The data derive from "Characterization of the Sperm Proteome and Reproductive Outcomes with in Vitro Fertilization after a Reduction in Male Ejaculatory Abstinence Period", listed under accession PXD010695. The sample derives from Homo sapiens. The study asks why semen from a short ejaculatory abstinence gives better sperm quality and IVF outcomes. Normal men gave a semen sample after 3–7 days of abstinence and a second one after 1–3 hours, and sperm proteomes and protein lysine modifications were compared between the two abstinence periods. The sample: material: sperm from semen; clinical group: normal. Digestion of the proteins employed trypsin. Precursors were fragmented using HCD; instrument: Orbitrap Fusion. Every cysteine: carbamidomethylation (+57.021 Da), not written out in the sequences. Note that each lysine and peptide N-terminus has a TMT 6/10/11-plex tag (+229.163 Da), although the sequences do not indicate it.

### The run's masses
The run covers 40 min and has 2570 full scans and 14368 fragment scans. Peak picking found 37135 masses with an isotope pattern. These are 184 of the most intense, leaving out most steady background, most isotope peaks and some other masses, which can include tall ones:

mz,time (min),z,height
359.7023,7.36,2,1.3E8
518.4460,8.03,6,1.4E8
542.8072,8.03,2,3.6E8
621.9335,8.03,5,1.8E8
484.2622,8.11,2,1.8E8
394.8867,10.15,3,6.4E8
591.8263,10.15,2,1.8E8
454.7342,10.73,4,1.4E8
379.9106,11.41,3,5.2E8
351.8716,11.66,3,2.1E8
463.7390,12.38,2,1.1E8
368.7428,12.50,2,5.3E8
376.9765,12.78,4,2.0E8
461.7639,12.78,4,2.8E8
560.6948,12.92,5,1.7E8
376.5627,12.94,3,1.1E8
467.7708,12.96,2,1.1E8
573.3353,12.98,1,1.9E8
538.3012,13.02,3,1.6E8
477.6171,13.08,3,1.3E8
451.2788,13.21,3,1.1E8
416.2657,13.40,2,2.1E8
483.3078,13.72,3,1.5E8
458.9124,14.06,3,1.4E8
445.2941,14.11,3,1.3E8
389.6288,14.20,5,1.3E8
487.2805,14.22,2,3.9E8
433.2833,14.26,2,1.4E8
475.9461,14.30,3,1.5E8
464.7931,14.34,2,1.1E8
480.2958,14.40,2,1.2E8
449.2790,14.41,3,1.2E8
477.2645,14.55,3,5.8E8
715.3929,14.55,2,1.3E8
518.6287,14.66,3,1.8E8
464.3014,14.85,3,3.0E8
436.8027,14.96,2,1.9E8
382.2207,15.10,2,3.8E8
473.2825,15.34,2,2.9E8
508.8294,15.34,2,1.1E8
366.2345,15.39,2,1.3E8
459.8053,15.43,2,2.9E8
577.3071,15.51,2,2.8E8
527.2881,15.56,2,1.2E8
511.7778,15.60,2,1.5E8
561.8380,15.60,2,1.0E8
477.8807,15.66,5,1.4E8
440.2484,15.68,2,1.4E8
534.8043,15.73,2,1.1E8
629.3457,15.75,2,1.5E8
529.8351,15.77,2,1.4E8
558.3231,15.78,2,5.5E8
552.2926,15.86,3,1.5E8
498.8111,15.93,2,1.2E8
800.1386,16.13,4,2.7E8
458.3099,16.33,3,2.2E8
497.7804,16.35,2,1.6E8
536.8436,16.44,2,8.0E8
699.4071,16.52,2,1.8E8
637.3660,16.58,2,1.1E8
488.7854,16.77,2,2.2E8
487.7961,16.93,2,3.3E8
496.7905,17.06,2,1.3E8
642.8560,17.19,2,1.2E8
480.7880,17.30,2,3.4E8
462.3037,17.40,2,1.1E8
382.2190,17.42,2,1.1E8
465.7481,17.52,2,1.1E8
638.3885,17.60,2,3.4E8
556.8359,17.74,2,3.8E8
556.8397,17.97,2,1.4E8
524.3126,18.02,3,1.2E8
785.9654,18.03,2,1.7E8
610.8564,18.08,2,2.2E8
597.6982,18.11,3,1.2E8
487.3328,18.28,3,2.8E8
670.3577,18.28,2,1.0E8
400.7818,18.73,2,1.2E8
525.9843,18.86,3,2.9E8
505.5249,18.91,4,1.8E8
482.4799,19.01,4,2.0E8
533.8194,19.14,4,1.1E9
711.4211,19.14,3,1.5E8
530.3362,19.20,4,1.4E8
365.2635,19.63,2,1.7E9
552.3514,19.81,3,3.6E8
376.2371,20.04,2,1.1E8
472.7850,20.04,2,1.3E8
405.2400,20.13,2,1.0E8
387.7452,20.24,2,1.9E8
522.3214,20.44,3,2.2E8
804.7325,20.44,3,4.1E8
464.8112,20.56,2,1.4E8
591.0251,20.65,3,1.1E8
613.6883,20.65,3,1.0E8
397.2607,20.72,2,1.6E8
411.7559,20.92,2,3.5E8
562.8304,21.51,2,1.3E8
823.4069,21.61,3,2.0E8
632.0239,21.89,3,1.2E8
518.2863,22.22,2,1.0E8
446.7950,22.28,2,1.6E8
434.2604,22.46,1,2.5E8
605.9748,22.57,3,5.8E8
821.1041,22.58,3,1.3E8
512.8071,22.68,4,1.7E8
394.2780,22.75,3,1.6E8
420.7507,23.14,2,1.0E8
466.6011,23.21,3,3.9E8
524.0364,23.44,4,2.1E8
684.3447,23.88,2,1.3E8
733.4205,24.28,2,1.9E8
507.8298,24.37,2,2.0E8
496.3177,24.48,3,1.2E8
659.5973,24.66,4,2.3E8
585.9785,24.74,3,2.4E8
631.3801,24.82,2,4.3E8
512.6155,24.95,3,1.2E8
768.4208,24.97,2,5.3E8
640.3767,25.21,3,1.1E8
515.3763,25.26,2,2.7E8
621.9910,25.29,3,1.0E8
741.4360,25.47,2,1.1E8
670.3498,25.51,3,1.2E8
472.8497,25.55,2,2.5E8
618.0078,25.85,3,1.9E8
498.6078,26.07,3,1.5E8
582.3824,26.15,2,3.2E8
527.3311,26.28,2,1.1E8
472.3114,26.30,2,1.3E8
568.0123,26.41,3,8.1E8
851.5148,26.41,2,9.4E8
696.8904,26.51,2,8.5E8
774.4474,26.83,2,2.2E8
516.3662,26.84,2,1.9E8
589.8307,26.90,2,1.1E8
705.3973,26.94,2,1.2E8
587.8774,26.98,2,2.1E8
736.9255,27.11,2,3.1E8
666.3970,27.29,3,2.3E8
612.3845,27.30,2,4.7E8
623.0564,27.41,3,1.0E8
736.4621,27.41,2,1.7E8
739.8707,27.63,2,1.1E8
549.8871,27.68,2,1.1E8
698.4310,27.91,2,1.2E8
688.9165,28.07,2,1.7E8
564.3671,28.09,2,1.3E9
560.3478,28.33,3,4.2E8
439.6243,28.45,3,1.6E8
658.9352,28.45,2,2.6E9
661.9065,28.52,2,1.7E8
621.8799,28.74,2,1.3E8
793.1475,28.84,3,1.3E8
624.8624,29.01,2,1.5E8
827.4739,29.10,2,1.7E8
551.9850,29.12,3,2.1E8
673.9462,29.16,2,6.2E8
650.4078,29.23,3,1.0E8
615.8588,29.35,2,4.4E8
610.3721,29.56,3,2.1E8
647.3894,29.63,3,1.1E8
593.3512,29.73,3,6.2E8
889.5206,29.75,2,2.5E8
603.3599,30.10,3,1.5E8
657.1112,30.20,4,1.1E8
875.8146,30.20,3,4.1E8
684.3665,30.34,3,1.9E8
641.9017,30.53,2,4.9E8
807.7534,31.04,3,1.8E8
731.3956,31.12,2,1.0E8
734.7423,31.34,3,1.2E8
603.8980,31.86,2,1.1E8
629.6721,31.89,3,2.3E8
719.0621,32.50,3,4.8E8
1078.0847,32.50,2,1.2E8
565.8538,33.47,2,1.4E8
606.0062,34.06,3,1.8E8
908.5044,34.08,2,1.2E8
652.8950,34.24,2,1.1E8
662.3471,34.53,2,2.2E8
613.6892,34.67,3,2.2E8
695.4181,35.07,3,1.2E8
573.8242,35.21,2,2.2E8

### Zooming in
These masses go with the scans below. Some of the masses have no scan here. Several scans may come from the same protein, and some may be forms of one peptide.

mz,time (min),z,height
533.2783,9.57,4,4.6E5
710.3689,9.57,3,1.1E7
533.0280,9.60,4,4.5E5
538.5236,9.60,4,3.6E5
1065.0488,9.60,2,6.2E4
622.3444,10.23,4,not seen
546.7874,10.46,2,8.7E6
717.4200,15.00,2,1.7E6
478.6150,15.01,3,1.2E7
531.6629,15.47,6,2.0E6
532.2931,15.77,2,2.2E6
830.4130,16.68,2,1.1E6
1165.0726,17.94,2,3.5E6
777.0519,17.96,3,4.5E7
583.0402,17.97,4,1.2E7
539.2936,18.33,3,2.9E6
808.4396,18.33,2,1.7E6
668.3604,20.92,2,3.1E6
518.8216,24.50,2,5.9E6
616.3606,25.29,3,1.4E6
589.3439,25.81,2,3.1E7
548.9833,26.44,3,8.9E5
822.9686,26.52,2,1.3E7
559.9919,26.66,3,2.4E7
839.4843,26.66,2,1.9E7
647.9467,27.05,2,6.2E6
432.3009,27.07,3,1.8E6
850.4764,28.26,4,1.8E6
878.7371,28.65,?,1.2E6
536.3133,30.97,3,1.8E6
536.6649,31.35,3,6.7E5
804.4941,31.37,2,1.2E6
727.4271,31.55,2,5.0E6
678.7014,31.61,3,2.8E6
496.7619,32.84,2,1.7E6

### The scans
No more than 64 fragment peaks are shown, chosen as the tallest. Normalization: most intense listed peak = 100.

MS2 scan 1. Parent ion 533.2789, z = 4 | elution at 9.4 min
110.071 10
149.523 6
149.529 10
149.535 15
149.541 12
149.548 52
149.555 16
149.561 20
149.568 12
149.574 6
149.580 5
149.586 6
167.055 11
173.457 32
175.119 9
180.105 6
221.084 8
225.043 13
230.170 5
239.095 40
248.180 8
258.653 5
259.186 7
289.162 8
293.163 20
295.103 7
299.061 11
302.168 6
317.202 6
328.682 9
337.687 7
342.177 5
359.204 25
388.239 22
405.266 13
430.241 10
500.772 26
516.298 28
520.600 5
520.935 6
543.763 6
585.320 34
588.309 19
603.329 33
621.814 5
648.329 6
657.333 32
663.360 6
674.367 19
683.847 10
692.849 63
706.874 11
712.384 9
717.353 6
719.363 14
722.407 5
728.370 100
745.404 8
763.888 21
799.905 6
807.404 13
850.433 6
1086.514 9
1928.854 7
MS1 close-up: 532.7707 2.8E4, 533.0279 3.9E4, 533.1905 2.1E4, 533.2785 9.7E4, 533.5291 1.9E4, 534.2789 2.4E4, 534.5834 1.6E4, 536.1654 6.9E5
Identified fragments: {"175.119": "y1", "359.204": "y3", "180.105": "y3²⁺", "430.241": "y4", "588.309": "y6", "717.353": "y7", "1086.514": "y11", "543.763": "y11²⁺", "621.814": "y12²⁺", "657.333": "y13²⁺", "692.849": "y14²⁺", "728.370": "y15²⁺", "763.888": "y16²⁺", "807.404": "y17²⁺", "317.202": "b1", "388.239": "b2", "516.298": "b3", "603.329": "b4", "674.367": "b5", "745.404": "b6", "663.360": "b12²⁺", "706.874": "b13²⁺", "799.905": "b15²⁺", "850.433": "b16²⁺", "342.177": "y3-NH3", "648.329": "y13-H2O²⁺", "683.847": "y14-H2O²⁺", "719.363": "y15-H2O²⁺", "585.320": "b4-H2O", "230.170": "tag ion"}
Assignment: SAQSAAAARPQGSEGTAPSR with an M+1 precursor
ID confidence: almost certain, 99%
Other possibilities: none close

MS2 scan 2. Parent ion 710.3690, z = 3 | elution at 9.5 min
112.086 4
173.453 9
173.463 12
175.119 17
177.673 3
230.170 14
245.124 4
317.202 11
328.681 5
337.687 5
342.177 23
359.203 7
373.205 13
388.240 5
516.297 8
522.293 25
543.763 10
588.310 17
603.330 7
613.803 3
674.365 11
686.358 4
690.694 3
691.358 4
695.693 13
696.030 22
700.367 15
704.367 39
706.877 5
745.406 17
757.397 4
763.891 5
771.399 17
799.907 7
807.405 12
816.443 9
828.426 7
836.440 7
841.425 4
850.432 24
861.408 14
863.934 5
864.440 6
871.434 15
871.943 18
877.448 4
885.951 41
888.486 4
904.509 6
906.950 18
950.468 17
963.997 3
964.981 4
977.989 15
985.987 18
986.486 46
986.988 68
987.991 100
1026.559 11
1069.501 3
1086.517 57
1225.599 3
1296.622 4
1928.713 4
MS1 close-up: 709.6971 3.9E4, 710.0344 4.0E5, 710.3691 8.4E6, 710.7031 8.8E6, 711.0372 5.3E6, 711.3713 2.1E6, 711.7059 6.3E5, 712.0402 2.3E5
Identified fragments: {"175.119": "y1", "359.203": "y3", "588.310": "y6", "861.408": "y9", "1086.517": "y11", "543.763": "y11²⁺", "763.891": "y16²⁺", "807.405": "y17²⁺", "871.434": "y18²⁺", "906.950": "y19²⁺", "317.202": "b1", "388.240": "b2", "516.297": "b3", "603.330": "b4", "674.365": "b5", "745.406": "b6", "816.443": "b7", "522.293": "b9²⁺", "706.877": "b13²⁺", "771.399": "b14²⁺", "799.907": "b15²⁺", "850.432": "b16²⁺", "885.951": "b17²⁺", "977.989": "b19²⁺", "245.124": "y2-NH3", "342.177": "y3-NH3", "1069.501": "y11-NH3", "1225.599": "y12-NH3", "1296.622": "y13-NH3", "1026.559": "b9-NH3", "841.425": "b16-H2O²⁺", "704.367": "p-H2O³⁺", "112.086": "R-NH3 immonium", "230.170": "tag ion", "871.943": "y18²⁺ isotope"}
Assignment: SAQSAAAARPQGSEGTAPSR
ID confidence: almost certain, 99%
Other possibilities: none close

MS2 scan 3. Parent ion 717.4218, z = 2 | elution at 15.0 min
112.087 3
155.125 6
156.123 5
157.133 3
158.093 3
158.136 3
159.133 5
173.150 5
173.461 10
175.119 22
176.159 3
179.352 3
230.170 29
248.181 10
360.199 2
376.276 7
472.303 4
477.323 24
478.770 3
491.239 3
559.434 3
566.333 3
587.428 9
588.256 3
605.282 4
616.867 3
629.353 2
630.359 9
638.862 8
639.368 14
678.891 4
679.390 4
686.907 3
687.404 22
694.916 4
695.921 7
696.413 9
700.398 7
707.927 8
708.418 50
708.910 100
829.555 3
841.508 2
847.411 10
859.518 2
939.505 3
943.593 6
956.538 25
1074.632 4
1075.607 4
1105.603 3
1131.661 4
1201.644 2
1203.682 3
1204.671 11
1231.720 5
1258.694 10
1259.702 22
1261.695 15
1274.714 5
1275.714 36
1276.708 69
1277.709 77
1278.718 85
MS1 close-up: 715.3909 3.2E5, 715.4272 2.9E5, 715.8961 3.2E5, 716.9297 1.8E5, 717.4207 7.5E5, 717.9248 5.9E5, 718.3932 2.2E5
Identified fragments: {"175.119": "y1", "360.199": "y3", "491.239": "y4", "605.282": "y5", "847.411": "y7", "587.428": "b1", "829.555": "b3", "943.593": "b4", "472.303": "b4²⁺", "1074.632": "b5", "1131.661": "b6", "566.333": "b6²⁺", "630.359": "b7²⁺", "158.093": "y1-NH3", "588.256": "y5-NH3", "559.434": "a1", "708.418": "p-H2O²⁺", "708.910": "p-NH3²⁺", "112.087": "R-NH3 immonium", "230.170": "tag ion"}
Assignment: KELNMGQR
ID confidence: almost certain, 99%
Other possibilities: none close

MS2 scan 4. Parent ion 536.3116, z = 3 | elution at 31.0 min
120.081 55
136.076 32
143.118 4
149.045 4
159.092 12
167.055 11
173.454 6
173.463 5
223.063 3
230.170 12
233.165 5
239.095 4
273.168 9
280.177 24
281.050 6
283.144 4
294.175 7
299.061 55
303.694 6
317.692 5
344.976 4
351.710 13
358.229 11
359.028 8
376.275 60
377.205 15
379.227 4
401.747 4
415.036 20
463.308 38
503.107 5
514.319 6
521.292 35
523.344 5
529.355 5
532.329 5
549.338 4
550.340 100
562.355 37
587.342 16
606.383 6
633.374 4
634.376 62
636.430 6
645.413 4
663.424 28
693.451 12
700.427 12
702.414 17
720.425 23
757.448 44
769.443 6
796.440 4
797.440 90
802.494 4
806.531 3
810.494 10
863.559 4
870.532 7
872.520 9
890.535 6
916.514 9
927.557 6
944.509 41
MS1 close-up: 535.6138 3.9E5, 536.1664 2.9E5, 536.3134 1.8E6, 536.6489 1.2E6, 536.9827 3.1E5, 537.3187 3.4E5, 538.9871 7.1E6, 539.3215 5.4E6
Identified fragments: {"376.275": "y1", "463.308": "y2", "550.340": "y3", "663.424": "y4", "810.494": "y5", "358.229": "b1", "521.292": "b2", "634.376": "b3", "797.440": "b4", "944.509": "b5", "532.329": "y3-H2O", "645.413": "y4-H2O", "606.383": "a3", "769.443": "a4", "916.514": "a5", "120.081": "F immonium", "136.076": "Y immonium", "230.170": "tag ion"}
Assignment: QYIYFLSSK
ID confidence: almost certain, 99%
Other possibilities: none close

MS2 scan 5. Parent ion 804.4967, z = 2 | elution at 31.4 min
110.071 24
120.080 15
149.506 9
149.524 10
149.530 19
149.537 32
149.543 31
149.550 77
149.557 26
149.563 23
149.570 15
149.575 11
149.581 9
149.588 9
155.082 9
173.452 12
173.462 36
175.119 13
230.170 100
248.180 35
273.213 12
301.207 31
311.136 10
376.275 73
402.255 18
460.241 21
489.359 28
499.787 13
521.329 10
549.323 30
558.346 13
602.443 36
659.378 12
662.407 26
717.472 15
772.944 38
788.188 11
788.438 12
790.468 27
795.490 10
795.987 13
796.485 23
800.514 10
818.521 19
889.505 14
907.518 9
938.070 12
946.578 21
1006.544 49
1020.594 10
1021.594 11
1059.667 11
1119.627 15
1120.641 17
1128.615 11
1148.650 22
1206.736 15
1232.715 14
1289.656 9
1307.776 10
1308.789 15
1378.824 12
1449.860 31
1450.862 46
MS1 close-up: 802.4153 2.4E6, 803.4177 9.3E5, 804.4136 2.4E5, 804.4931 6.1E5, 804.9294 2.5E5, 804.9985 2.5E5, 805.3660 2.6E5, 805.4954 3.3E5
Identified fragments: {"376.275": "y1", "489.359": "y2", "602.443": "y3", "717.472": "y4", "818.521": "y5", "946.578": "y6", "1059.667": "y7", "1206.736": "y8", "1307.776": "y9", "301.207": "b1", "402.255": "b2", "549.323": "b3", "662.407": "b4", "790.468": "b5", "1006.544": "b7", "1119.627": "b8", "1232.715": "b9", "800.514": "y5-H2O", "273.213": "a1", "521.329": "a3", "795.490": "p-H2O²⁺", "795.987": "p-NH3²⁺", "120.080": "F immonium", "230.170": "tag ion", "796.485": "p-NH3²⁺ isotope", "1308.789": "y9 isotope"}
Assignment: ATFLQTDLLK
ID confidence: almost certain, 99%
Other possibilities: none close

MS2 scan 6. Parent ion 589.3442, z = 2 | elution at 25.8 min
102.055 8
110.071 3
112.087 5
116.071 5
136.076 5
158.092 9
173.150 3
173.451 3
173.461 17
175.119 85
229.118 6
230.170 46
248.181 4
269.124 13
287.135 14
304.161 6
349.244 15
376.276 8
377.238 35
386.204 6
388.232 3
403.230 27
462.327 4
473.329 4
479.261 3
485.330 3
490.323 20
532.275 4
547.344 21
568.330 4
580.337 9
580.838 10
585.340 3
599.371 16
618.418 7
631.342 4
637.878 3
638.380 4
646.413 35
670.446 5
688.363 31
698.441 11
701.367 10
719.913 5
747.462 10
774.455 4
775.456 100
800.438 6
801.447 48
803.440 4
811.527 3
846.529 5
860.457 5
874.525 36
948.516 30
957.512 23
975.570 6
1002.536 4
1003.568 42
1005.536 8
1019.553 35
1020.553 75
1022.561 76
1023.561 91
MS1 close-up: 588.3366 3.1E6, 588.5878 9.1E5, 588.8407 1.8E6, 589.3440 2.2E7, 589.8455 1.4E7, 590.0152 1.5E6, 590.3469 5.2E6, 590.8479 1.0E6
Identified fragments: {"175.119": "y1", "304.161": "y2", "403.230": "y3", "532.275": "y4", "631.342": "y5", "688.363": "y6", "801.447": "y7", "377.238": "b1", "490.323": "b2", "547.344": "b3", "646.413": "b4", "775.456": "b5", "874.525": "b6", "1003.568": "b7", "158.092": "y1-NH3", "287.135": "y2-NH3", "386.204": "y3-NH3", "349.244": "a1", "462.327": "a2", "618.418": "a4", "747.462": "a5", "846.529": "a6", "975.570": "a7", "580.337": "p-H2O²⁺", "229.118": "internal-VE", "102.055": "E immonium", "112.087": "R-NH3 immonium", "230.170": "tag ion", "580.838": "p-H2O²⁺ isotope"}
Assignment: FLGVEVER
ID confidence: almost certain, 99%
Other possibilities: none close

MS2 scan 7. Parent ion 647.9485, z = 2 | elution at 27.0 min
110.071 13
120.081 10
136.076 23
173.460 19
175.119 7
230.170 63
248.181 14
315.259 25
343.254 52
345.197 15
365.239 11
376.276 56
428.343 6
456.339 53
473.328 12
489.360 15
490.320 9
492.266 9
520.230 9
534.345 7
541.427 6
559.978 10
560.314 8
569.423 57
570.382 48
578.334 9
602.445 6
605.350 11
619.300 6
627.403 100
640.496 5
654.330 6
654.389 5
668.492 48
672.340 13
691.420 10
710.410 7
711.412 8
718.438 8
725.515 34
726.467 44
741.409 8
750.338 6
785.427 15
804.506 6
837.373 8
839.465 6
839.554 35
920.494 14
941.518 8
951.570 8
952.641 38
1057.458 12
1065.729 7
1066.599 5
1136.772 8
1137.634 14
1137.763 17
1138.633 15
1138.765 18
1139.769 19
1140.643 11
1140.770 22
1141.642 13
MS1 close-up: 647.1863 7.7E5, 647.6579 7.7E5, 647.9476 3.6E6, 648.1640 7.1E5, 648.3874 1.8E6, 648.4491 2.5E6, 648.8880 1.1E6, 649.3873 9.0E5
Identified fragments: {"376.276": "y1", "473.328": "y2", "570.382": "y3", "627.403": "y4", "726.467": "y5", "839.554": "y6", "952.641": "y7", "343.254": "b1", "456.339": "b2", "569.423": "b3", "668.492": "b4", "725.515": "b5", "315.259": "a1", "428.343": "a2", "541.427": "a3", "640.496": "a4", "230.170": "tag ion"}
Assignment: IIIVGPPK
ID confidence: almost certain, 99%
Other possibilities: none close

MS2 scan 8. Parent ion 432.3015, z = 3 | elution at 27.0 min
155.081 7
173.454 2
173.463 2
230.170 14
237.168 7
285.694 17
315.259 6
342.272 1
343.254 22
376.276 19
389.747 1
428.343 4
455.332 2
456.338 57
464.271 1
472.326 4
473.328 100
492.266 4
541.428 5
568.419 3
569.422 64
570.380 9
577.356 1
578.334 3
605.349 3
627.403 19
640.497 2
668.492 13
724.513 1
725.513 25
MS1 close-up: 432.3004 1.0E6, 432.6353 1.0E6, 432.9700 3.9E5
Same neutral mass as scan 7, at another charge and at about the same time. The peaks in common include that scan's b2, b3, b4, b5, y1, y2, y3 and y4.
Identified fragments: {"376.276": "y1", "473.328": "y2", "237.168": "y2²⁺", "570.380": "y3", "285.694": "y3²⁺", "627.403": "y4", "343.254": "b1", "456.338": "b2", "569.422": "b3", "668.492": "b4", "725.513": "b5", "315.259": "a1", "428.343": "a2", "541.428": "a3", "640.497": "a4", "155.081": "internal-GP", "230.170": "tag ion"}
Assignment: IIIVGPPK
ID confidence: almost certain, 99%
Other possibilities: none close

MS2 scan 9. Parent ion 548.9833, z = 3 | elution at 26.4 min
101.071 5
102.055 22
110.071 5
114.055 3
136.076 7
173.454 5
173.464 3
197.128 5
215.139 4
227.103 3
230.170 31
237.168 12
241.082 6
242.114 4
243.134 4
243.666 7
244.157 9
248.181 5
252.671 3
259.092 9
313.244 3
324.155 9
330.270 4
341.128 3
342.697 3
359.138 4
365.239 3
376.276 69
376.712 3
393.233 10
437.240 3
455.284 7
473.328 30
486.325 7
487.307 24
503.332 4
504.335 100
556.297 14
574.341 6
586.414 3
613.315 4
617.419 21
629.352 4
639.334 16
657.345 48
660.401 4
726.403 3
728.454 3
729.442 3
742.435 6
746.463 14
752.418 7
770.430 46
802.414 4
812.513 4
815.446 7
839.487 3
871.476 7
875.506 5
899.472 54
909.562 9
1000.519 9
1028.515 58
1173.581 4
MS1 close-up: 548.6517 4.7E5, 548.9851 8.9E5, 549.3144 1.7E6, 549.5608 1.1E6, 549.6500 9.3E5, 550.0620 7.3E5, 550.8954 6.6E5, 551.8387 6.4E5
Identified fragments: {"376.276": "y1", "504.335": "y2", "252.671": "y2²⁺", "617.419": "y3", "746.463": "y4", "875.506": "y5", "393.233": "b1", "556.297": "b2", "657.345": "b3", "770.430": "b4", "899.472": "b5", "1028.515": "b6", "486.325": "y2-H2O", "487.307": "y2-NH3", "244.157": "y2-NH3²⁺", "728.454": "y4-H2O", "729.442": "y4-NH3", "639.334": "b3-H2O", "752.418": "b4-H2O", "365.239": "a1", "629.352": "a3", "742.435": "a4", "871.476": "a5", "1000.519": "a6", "197.128": "internal-TL-H2O", "215.139": "internal-TL", "241.082": "internal-EE-H2O", "243.134": "internal-LE", "259.092": "internal-EE", "101.071": "Q immonium", "102.055": "E immonium", "136.076": "Y immonium", "230.170": "tag ion"}
Assignment: YYTLEEIQK
ID confidence: almost certain, 99%
Other possibilities: none close

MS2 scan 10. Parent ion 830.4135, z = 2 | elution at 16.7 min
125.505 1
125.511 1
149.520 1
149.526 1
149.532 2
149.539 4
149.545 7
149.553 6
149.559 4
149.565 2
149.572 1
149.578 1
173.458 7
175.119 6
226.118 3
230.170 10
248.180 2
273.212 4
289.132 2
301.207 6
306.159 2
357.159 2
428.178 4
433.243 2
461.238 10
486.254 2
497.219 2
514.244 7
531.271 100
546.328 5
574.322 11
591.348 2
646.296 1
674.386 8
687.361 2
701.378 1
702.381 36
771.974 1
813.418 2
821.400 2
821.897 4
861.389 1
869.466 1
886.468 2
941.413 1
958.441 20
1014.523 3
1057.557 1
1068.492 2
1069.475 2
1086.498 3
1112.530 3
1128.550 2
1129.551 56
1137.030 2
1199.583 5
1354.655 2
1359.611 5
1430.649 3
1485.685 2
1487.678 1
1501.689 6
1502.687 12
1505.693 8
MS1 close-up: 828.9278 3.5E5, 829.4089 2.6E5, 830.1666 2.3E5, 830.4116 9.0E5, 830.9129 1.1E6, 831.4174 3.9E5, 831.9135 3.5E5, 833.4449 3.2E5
Identified fragments: {"175.119": "y1", "306.159": "y2", "531.271": "y4", "646.296": "y5", "861.389": "y7", "958.441": "y8", "1086.498": "y9", "1199.583": "y10", "1359.611": "y11", "301.207": "b1", "461.238": "b2", "574.322": "b3", "702.381": "b4", "886.468": "b6", "1014.523": "b7", "1129.551": "b8", "1354.655": "b10", "289.132": "y2-NH3", "514.244": "y4-NH3", "941.413": "y8-NH3", "1068.492": "y9-H2O", "1069.475": "y9-NH3", "1112.530": "b8-NH3", "273.212": "a1", "433.243": "a2", "546.328": "a3", "674.386": "a4", "821.400": "p-H2O²⁺", "821.897": "p-NH3²⁺", "226.118": "internal-QP", "357.159": "internal-PQM", "428.178": "internal-PSQD", "230.170": "tag ion"}
Assignment: ACLQPSQDPQMR
ID confidence: almost certain, 99%
Other possibilities: none close

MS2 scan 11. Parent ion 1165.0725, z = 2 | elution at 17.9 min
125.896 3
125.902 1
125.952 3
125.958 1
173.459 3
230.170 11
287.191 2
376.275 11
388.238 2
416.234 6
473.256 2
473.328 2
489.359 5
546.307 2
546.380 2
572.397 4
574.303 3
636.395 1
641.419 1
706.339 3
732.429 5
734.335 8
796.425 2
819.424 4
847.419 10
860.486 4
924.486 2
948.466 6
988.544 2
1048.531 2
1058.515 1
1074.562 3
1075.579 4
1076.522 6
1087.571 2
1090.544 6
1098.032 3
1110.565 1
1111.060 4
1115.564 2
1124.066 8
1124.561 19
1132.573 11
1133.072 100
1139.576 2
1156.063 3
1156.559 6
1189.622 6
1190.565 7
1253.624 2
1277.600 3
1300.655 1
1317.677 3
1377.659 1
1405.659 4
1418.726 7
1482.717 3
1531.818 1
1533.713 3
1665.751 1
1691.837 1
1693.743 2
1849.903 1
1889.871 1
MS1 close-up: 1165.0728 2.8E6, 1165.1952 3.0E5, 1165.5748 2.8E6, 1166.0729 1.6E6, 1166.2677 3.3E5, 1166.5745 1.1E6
Identified fragments: {"376.275": "y1", "489.359": "y2", "636.395": "y3", "796.425": "y4", "924.486": "y5", "1139.576": "y7", "1253.624": "y8", "1482.717": "y10", "287.191": "b1", "416.234": "b2", "473.256": "b3", "574.303": "b4", "734.335": "b5", "847.419": "b6", "948.466": "b7", "1076.522": "b8", "1190.565": "b9", "1277.600": "b10", "1405.659": "b11", "1533.713": "b12", "1693.743": "b13", "572.397": "y3-CH4SO", "732.429": "y4-CH4SO", "860.486": "y5-CH4SO", "988.544": "y6-CH4SO", "1075.579": "y7-CH4SO", "1189.622": "y8-CH4SO", "1317.677": "y9-CH4SO", "1418.726": "y10-CH4SO", "1531.818": "y11-CH4SO", "1691.837": "y12-CH4SO", "1849.903": "y14-CH4SO", "1058.515": "b8-H2O", "1889.871": "b15-CH4SO", "388.238": "a2", "546.307": "a4", "706.339": "a5", "819.424": "a6", "1048.531": "a8", "1377.659": "a11", "1665.751": "a13", "1133.072": "p-CH4SO²⁺", "1156.063": "p-H2O²⁺", "1156.559": "p-NH3²⁺", "230.170": "tag ion"}
Assignment: GEGTCITQNSQQCM[+15.9949]LK
ID confidence: almost certain, 99%
Other possibilities: none close

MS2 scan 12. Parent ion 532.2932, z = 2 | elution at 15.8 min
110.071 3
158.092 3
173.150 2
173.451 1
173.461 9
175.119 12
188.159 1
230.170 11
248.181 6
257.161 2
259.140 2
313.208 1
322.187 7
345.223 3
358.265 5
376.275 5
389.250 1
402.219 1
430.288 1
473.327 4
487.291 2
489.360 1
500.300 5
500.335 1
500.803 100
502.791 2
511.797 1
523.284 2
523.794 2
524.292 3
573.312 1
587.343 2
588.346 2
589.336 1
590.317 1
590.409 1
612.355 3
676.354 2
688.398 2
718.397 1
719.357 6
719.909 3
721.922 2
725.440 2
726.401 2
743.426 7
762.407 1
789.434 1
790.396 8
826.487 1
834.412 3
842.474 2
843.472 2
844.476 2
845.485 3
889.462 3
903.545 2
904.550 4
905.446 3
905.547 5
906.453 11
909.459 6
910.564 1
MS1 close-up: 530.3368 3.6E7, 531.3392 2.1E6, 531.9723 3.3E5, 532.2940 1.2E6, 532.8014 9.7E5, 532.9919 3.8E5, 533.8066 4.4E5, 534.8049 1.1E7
Identified fragments: {"175.119": "y1", "345.223": "y3", "430.288": "b2", "590.317": "b3", "719.357": "b4", "790.396": "b5", "889.462": "b6", "158.092": "y1-NH3", "257.161": "y2-NH3", "523.284": "p-H2O²⁺", "230.170": "tag ion"}
Assignment: SLCEAVR
ID confidence: highly likely, 90%
Other possibilities: none close

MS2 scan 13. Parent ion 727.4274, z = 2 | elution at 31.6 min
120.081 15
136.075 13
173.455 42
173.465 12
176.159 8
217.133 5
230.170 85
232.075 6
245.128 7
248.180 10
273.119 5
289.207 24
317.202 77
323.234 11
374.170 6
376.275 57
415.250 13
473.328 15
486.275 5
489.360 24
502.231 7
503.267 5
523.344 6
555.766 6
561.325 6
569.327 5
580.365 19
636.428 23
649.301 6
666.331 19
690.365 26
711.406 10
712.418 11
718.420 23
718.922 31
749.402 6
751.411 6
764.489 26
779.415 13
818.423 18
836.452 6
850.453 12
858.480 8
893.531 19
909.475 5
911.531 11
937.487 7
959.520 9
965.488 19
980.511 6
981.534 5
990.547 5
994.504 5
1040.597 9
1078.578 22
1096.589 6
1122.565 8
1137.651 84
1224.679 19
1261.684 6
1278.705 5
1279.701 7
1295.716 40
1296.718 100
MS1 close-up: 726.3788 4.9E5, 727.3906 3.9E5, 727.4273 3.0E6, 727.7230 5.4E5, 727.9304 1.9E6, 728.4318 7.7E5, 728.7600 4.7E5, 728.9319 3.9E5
Identified fragments: {"376.275": "y1", "489.360": "y2", "636.428": "y3", "764.489": "y4", "893.531": "y5", "1040.597": "y6", "1137.651": "y7", "569.327": "y7²⁺", "317.202": "b1", "561.325": "b3", "690.365": "b4", "818.423": "b5", "965.488": "b6", "1078.578": "b7", "289.207": "a1", "718.420": "p-H2O²⁺", "217.133": "internal-PF-CO", "245.128": "internal-PF", "374.170": "internal-PFE", "502.231": "internal-PFEQ", "649.301": "internal-PFEQF", "120.081": "F immonium", "230.170": "tag ion", "718.922": "p-H2O²⁺ isotope"}
Assignment: SPFEQFLK
ID confidence: almost certain, 99%
Other possibilities: none close

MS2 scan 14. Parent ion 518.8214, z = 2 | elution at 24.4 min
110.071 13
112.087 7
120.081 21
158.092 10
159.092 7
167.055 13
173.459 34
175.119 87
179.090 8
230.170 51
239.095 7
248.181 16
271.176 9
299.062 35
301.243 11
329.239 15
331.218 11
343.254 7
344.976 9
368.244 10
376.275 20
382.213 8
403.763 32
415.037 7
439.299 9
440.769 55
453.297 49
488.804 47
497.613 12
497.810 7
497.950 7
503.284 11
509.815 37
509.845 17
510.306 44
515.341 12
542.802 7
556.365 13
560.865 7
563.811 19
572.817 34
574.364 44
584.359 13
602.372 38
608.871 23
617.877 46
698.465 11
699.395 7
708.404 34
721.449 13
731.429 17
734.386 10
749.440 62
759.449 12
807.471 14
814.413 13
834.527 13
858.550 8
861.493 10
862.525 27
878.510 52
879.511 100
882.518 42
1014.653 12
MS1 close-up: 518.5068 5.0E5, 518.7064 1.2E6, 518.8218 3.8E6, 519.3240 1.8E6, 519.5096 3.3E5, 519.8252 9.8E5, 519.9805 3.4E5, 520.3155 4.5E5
Identified fragments: {"175.119": "y1", "708.404": "y6", "329.239": "b1", "515.341": "b3", "602.372": "b4", "749.440": "b5", "862.525": "b6", "158.092": "y1-NH3", "271.176": "y2-NH3", "584.359": "b4-H2O", "731.429": "b5-H2O", "301.243": "a1", "721.449": "a5", "834.527": "a6", "509.815": "p-H2O²⁺", "510.306": "p-NH3²⁺", "112.087": "R-NH3 immonium", "120.081": "F immonium", "230.170": "tag ion"}
Assignment: VSVSFIR
ID confidence: highly likely, 90%
Other possibilities: none close

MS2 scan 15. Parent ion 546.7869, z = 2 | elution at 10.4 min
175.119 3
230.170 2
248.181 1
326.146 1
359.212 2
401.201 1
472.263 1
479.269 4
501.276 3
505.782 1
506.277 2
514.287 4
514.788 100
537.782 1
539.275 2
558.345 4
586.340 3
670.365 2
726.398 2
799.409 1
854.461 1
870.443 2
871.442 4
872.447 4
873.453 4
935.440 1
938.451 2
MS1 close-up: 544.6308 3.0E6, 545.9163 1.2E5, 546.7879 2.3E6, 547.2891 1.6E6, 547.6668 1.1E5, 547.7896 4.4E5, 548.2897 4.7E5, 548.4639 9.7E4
Identified fragments: {"175.119": "y1", "359.212": "b1", "586.340": "b3", "670.365": "y6-CH4SO", "726.398": "b5-CH4SO", "854.461": "b6-CH4SO", "558.345": "a3", "514.788": "p-CH4SO²⁺", "537.782": "p-H2O²⁺", "230.170": "tag ion"}
Assignment: ELNM[+15.9949]GQR
ID confidence: highly likely, 90%
Other possibilities: none close

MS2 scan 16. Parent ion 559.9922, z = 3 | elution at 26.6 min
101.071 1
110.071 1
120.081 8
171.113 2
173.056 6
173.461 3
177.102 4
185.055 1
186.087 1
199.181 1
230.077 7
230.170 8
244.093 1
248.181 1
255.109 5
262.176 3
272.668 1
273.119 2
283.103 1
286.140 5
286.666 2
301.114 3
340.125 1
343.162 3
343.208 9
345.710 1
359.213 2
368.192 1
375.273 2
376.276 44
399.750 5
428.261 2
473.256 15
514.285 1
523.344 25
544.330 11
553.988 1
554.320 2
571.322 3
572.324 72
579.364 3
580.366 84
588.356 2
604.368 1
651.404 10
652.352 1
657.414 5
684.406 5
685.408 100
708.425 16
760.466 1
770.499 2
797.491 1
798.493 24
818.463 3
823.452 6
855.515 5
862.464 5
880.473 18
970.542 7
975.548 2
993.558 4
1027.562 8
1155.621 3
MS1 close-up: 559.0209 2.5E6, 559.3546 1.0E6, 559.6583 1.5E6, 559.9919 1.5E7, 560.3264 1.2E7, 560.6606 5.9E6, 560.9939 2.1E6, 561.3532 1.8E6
Identified fragments: {"376.276": "y1", "523.344": "y2", "262.176": "y2²⁺", "580.366": "y3", "651.404": "y4", "708.425": "y5", "823.452": "y6", "880.473": "y7", "993.558": "y8", "359.213": "b1", "473.256": "b2", "572.324": "b3", "685.408": "b4", "798.493": "b5", "855.515": "b6", "970.542": "b7", "1027.562": "b8", "1155.621": "b10", "862.464": "y7-H2O", "975.548": "y8-H2O", "544.330": "a3", "657.414": "a4", "770.499": "a5", "553.988": "p-H2O³⁺", "554.320": "p-NH3³⁺", "171.113": "internal-IG", "173.056": "internal-GD", "186.087": "internal-GAG", "230.077": "internal-GDG", "244.093": "internal-DGA", "286.140": "internal-IGD", "301.114": "internal-GDGA", "343.162": "internal-IGDG", "120.081": "F immonium", "230.170": "tag ion"}
Assignment: ENVLIGDGAGFK
ID confidence: almost certain, 99%
Other possibilities: none close

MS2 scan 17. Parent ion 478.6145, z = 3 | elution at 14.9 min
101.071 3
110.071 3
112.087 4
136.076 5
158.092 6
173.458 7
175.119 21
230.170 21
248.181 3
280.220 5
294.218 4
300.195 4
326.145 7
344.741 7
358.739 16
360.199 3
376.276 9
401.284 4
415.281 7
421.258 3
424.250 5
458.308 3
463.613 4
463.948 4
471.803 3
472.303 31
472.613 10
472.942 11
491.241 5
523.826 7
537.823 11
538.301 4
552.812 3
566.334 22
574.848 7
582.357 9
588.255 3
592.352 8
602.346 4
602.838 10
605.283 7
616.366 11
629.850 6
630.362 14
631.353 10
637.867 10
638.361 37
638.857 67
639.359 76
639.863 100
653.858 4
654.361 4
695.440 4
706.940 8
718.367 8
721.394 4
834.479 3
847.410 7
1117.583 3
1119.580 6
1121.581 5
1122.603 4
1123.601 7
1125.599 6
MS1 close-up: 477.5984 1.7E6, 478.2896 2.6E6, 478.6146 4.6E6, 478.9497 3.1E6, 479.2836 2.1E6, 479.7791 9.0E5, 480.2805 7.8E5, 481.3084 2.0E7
Same neutral mass as scan 3, at another charge and at about the same time. Shared peaks include that scan's b4²⁺, b6²⁺, b7²⁺, y1, y3, y4, y5 and y7.
Identified fragments: {"175.119": "y1", "360.199": "y3", "491.241": "y4", "605.283": "y5", "718.367": "y6", "847.410": "y7", "294.218": "b1²⁺", "358.739": "b2²⁺", "415.281": "b3²⁺", "472.303": "b4²⁺", "537.823": "b5²⁺", "566.334": "b6²⁺", "630.362": "b7²⁺", "158.092": "y1-NH3", "588.255": "y5-NH3", "472.613": "p-H2O³⁺", "472.942": "p-NH3³⁺", "101.071": "Q immonium", "112.087": "R-NH3 immonium", "230.170": "tag ion"}
Assignment: KELNMGQR
ID confidence: almost certain, 99%
Other possibilities: none close

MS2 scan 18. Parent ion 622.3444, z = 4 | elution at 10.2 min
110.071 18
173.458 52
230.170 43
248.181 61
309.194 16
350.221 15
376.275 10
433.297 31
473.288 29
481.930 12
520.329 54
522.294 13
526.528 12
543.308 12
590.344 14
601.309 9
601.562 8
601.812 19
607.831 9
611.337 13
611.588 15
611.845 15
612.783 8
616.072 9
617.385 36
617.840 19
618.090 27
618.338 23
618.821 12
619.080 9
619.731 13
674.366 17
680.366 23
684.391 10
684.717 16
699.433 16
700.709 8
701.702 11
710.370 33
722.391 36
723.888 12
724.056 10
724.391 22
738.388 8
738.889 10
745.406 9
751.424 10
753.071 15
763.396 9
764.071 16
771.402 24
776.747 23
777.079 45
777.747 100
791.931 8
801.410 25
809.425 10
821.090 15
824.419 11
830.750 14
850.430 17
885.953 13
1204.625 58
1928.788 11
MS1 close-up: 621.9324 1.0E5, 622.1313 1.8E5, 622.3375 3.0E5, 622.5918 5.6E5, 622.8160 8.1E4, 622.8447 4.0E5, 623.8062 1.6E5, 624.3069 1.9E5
Compared with scan 2, this peptide measures about 357.26 Da heavier. Shared peaks include scan 2's b5, b6, b9²⁺, b14²⁺, b16²⁺ and b17²⁺. Shifted by that mass, divided by the ion's charge: scan 2's y11²⁺ to 722.391 (y12²⁺ here).
Identified fragments: {"376.275": "y1", "473.288": "y7²⁺", "722.391": "y12²⁺", "481.930": "y12³⁺", "724.056": "y20³⁺", "674.366": "b5", "745.406": "b6", "522.294": "b9²⁺", "771.402": "b14²⁺", "850.430": "b16²⁺", "885.953": "b17²⁺", "699.433": "y4-NH3", "350.221": "y4-NH3²⁺", "791.931": "y13-NH3²⁺", "617.840": "p-H2O⁴⁺", "618.090": "p-NH3⁴⁺", "230.170": "tag ion", "618.338": "p-NH3⁴⁺ isotope", "724.391": "y20³⁺ isotope"}
Assignment: SAQSAAAARPQGSEGTAPSRK
ID confidence: highly likely, 90%
Other possibilities: none close

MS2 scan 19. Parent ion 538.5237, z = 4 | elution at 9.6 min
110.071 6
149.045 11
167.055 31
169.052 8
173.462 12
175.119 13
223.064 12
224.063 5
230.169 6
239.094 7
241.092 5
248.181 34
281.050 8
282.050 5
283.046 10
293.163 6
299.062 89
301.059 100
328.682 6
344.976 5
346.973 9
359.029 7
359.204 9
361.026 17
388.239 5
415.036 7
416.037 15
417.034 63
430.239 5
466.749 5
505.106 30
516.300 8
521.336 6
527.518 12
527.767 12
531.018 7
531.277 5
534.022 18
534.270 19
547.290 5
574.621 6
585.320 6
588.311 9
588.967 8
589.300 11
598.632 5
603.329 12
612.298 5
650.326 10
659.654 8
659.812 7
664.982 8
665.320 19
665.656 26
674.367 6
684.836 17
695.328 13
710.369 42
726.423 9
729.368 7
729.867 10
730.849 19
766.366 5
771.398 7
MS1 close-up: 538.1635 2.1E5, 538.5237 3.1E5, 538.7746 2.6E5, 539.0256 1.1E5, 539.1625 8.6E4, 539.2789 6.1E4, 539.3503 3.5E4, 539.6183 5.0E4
Identified fragments: {"175.119": "y1", "359.204": "y3", "430.239": "y4", "588.311": "y6", "612.298": "y19³⁺", "388.239": "b2", "516.300": "b3", "603.329": "b4", "674.367": "b5", "659.812": "y13-NH3²⁺", "695.328": "y14-NH3²⁺", "730.849": "y15-NH3²⁺", "766.366": "y16-NH3²⁺", "585.320": "b4-H2O", "534.022": "p-H2O⁴⁺", "534.270": "p-NH3⁴⁺", "230.169": "tag ion"}
Assignment: SAQSAAAARPQGSEGTAPSR and a sodium ion in place of a proton (+21.982 Da), position not fixed by the fragments
ID confidence: about even, 40%
Other possibilities: none close

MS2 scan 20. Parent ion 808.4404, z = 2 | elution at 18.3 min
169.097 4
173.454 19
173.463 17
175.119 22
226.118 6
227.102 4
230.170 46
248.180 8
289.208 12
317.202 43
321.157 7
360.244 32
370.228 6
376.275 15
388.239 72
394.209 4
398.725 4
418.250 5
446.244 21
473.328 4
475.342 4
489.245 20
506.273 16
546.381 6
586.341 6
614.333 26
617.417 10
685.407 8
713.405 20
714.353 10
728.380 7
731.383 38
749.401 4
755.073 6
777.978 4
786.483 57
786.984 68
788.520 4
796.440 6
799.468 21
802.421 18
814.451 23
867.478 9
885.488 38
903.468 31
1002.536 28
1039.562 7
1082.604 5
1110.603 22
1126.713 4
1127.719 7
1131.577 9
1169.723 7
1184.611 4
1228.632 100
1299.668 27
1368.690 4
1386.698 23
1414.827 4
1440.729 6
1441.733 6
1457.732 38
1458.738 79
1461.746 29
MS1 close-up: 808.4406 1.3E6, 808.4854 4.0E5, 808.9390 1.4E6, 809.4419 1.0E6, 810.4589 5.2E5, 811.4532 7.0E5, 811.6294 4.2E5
Identified fragments: {"175.119": "y1", "506.273": "y4", "731.383": "y7", "802.421": "y8", "903.468": "y9", "1002.536": "y10", "1131.577": "y11", "1228.632": "y12", "1299.668": "y13", "317.202": "b1", "388.239": "b2", "614.333": "b4", "713.405": "b5", "814.451": "b6", "885.488": "b7", "1039.562": "b9", "1110.603": "b10", "321.157": "y2-NH3", "489.245": "y4-NH3", "714.353": "y7-NH3", "370.228": "b2-H2O", "796.440": "b6-H2O", "867.478": "b7-H2O", "289.208": "a1", "360.244": "a2", "586.341": "a4", "685.407": "a5", "1082.604": "a10", "169.097": "internal-AP", "226.118": "internal-APG", "227.102": "internal-PE", "394.209": "internal-PGAPA", "230.170": "tag ion"}
Assignment: SAPEVTAPGAPAYR
ID confidence: almost certain, 99%
Other possibilities: none close

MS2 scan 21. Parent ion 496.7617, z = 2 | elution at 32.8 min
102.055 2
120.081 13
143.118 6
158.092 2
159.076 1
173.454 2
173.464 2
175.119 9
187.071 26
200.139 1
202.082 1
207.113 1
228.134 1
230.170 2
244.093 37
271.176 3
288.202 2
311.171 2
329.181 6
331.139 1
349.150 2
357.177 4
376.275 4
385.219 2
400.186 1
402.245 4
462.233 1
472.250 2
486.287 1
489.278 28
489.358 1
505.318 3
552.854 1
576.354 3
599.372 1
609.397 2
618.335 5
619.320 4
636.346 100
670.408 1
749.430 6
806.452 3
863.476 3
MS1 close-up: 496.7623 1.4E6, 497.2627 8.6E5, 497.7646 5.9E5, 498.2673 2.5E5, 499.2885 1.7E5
Identified fragments: nothing assigned
Assignment: none found

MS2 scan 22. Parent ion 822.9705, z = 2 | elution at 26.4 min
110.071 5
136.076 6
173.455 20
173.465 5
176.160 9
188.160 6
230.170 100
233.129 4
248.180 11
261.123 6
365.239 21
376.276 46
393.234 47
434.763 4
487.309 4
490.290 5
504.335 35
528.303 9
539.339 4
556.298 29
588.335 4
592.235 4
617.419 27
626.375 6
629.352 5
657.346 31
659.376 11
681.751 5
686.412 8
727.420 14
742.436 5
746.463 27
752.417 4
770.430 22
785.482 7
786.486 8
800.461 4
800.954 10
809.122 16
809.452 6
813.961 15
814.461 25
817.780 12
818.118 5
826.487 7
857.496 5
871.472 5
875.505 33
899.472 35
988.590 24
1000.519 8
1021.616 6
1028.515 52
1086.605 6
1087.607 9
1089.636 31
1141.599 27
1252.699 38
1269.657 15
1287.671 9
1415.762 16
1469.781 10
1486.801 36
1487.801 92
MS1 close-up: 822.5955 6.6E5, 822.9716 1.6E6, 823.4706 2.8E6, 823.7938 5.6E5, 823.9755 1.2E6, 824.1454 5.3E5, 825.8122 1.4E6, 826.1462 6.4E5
Same neutral mass as scan 9, at another charge and at about the same time. Recurring here: scan 9's b4, b5, b6, y1, y2, y3, y4 and y5.
Identified fragments: {"376.276": "y1", "504.335": "y2", "617.419": "y3", "746.463": "y4", "875.505": "y5", "988.590": "y6", "1089.636": "y7", "1252.699": "y8", "393.234": "b1", "556.298": "b2", "657.346": "b3", "770.430": "b4", "899.472": "b5", "1028.515": "b6", "1141.599": "b7", "1269.657": "b8", "487.309": "y2-NH3", "857.496": "y5-H2O", "752.417": "b4-H2O", "365.239": "a1", "528.303": "a2", "629.352": "a3", "742.436": "a4", "871.472": "a5", "1000.519": "a6", "813.961": "p-H2O²⁺", "814.461": "p-NH3²⁺", "136.076": "Y immonium", "230.170": "tag ion"}
Assignment: YYTLEEIQK
ID confidence: almost certain, 99%
Other possibilities: none close

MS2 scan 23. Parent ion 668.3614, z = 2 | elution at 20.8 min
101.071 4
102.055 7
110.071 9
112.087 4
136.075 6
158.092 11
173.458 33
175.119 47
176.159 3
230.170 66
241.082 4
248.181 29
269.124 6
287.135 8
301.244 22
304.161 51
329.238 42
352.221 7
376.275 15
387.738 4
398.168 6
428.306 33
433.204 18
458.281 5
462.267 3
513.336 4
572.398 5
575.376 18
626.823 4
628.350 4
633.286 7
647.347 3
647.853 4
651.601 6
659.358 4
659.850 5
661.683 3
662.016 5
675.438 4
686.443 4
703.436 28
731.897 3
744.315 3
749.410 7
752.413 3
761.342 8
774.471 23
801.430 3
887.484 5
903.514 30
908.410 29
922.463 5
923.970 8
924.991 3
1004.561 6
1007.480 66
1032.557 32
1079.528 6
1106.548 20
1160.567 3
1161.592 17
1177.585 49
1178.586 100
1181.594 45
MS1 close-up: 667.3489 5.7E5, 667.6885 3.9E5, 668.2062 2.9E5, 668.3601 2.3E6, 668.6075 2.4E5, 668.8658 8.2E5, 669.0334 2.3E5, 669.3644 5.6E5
Identified fragments: {"175.119": "y1", "304.161": "y2", "433.204": "y3", "633.286": "y5", "761.342": "y6", "908.410": "y7", "1007.480": "y8", "329.238": "b1", "428.306": "b2", "575.376": "b3", "703.436": "b4", "774.471": "b5", "903.514": "b6", "1032.557": "b7", "1161.592": "b8", "158.092": "y1-NH3", "287.135": "y2-NH3", "744.315": "y6-NH3", "301.244": "a1", "675.438": "a4", "1004.561": "a7", "659.358": "p-H2O²⁺", "659.850": "p-NH3²⁺", "101.071": "Q immonium", "102.055": "E immonium", "112.087": "R-NH3 immonium", "230.170": "tag ion"}
Assignment: VVFQAEEER
ID confidence: almost certain, 99%
Other possibilities: none close

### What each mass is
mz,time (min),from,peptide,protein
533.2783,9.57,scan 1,SAQSAAAARPQGSEGTAPSR with an M+1 precursor,CMTM1 (or a close relative)
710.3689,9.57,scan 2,SAQSAAAARPQGSEGTAPSR,CMTM1 (or a close relative)
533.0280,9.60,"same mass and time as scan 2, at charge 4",SAQSAAAARPQGSEGTAPSR,CMTM1 (or a close relative)
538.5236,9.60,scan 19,SAQSAAAARPQGSEGTAPSR + a sodium ion in place of a proton (+21.982 Da) (site open) (only a guess),"CMTM1 (or a close relative), if the peptide is right"
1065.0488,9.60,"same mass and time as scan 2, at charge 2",SAQSAAAARPQGSEGTAPSR,CMTM1 (or a close relative)
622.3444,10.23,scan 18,SAQSAAAARPQGSEGTAPSRK,CMTM1
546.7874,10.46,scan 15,ELNM[+15.9949]GQR,ACADM
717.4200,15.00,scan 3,KELNMGQR,ACADM
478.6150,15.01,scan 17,KELNMGQR,ACADM
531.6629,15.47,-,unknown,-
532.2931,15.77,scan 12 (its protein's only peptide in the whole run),SLCEAVR,SFRP5 (rests on one peptide)
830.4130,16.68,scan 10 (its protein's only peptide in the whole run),ACLQPSQDPQMR,DNAAF5 (rests on one peptide)
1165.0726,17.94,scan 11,GEGTCITQNSQQCM[+15.9949]LK,ACRV1
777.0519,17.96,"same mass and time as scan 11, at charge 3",GEGTCITQNSQQCM[+15.9949]LK,ACRV1
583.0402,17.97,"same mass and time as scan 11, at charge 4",GEGTCITQNSQQCM[+15.9949]LK,ACRV1
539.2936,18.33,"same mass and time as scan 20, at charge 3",SAPEVTAPGAPAYR,MYO5A
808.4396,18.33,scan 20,SAPEVTAPGAPAYR,MYO5A
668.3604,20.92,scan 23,VVFQAEEER,MYO5A
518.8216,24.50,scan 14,VSVSFIR,MYO5A
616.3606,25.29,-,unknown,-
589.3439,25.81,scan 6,FLGVEVER,CMTM1 (or a close relative)
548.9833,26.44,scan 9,YYTLEEIQK,CYB5A
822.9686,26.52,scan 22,YYTLEEIQK,CYB5A
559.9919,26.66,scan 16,ENVLIGDGAGFK,ACADM
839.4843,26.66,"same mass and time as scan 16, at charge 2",ENVLIGDGAGFK,ACADM
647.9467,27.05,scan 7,IIIVGPPK,AK9
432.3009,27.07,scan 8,IIIVGPPK,AK9
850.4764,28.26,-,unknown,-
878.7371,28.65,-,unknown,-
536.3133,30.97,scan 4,QYIYFLSSK,AK9
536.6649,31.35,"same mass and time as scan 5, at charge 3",ATFLQTDLLK,ZZEF1
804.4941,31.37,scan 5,ATFLQTDLLK,ZZEF1
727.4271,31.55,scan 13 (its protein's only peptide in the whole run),SPFEQFLK,FAM3D (rests on one peptide)
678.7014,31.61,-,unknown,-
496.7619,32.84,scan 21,unknown,-

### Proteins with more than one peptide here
- Scans 1, 2, 6 and 18: 3 peptides of Isoform 24 of CKLF-like MARVEL transmembrane domain-containing protein 1 (CMTM1, Q8IZ96-17). These scans cover residues 60-80 and 258-265 of its 286 residues. 2 of the peptides could also come from a close relative. Scan 19 may belong here too.
- Scans 3, 15, 16 and 17: 3 peptides of Medium-chain specific acyl-CoA dehydrogenase, mitochondrial (ACADM, P11310). These scans cover residues 236-243 and 260-271 of its 421 residues.
- Scans 4, 7 and 8: 2 peptides of Adenylate kinase 9 (AK9, Q5TCS8). These scans cover residues 1379-1387 and 1414-1421 of its 1911 residues.
- Scans 14, 20 and 23: 3 peptides of Unconventional myosin-Va (MYO5A, Q9Y4I1). These scans cover residues 249-257, 1233-1246 and 1796-1802 of its 1855 residues.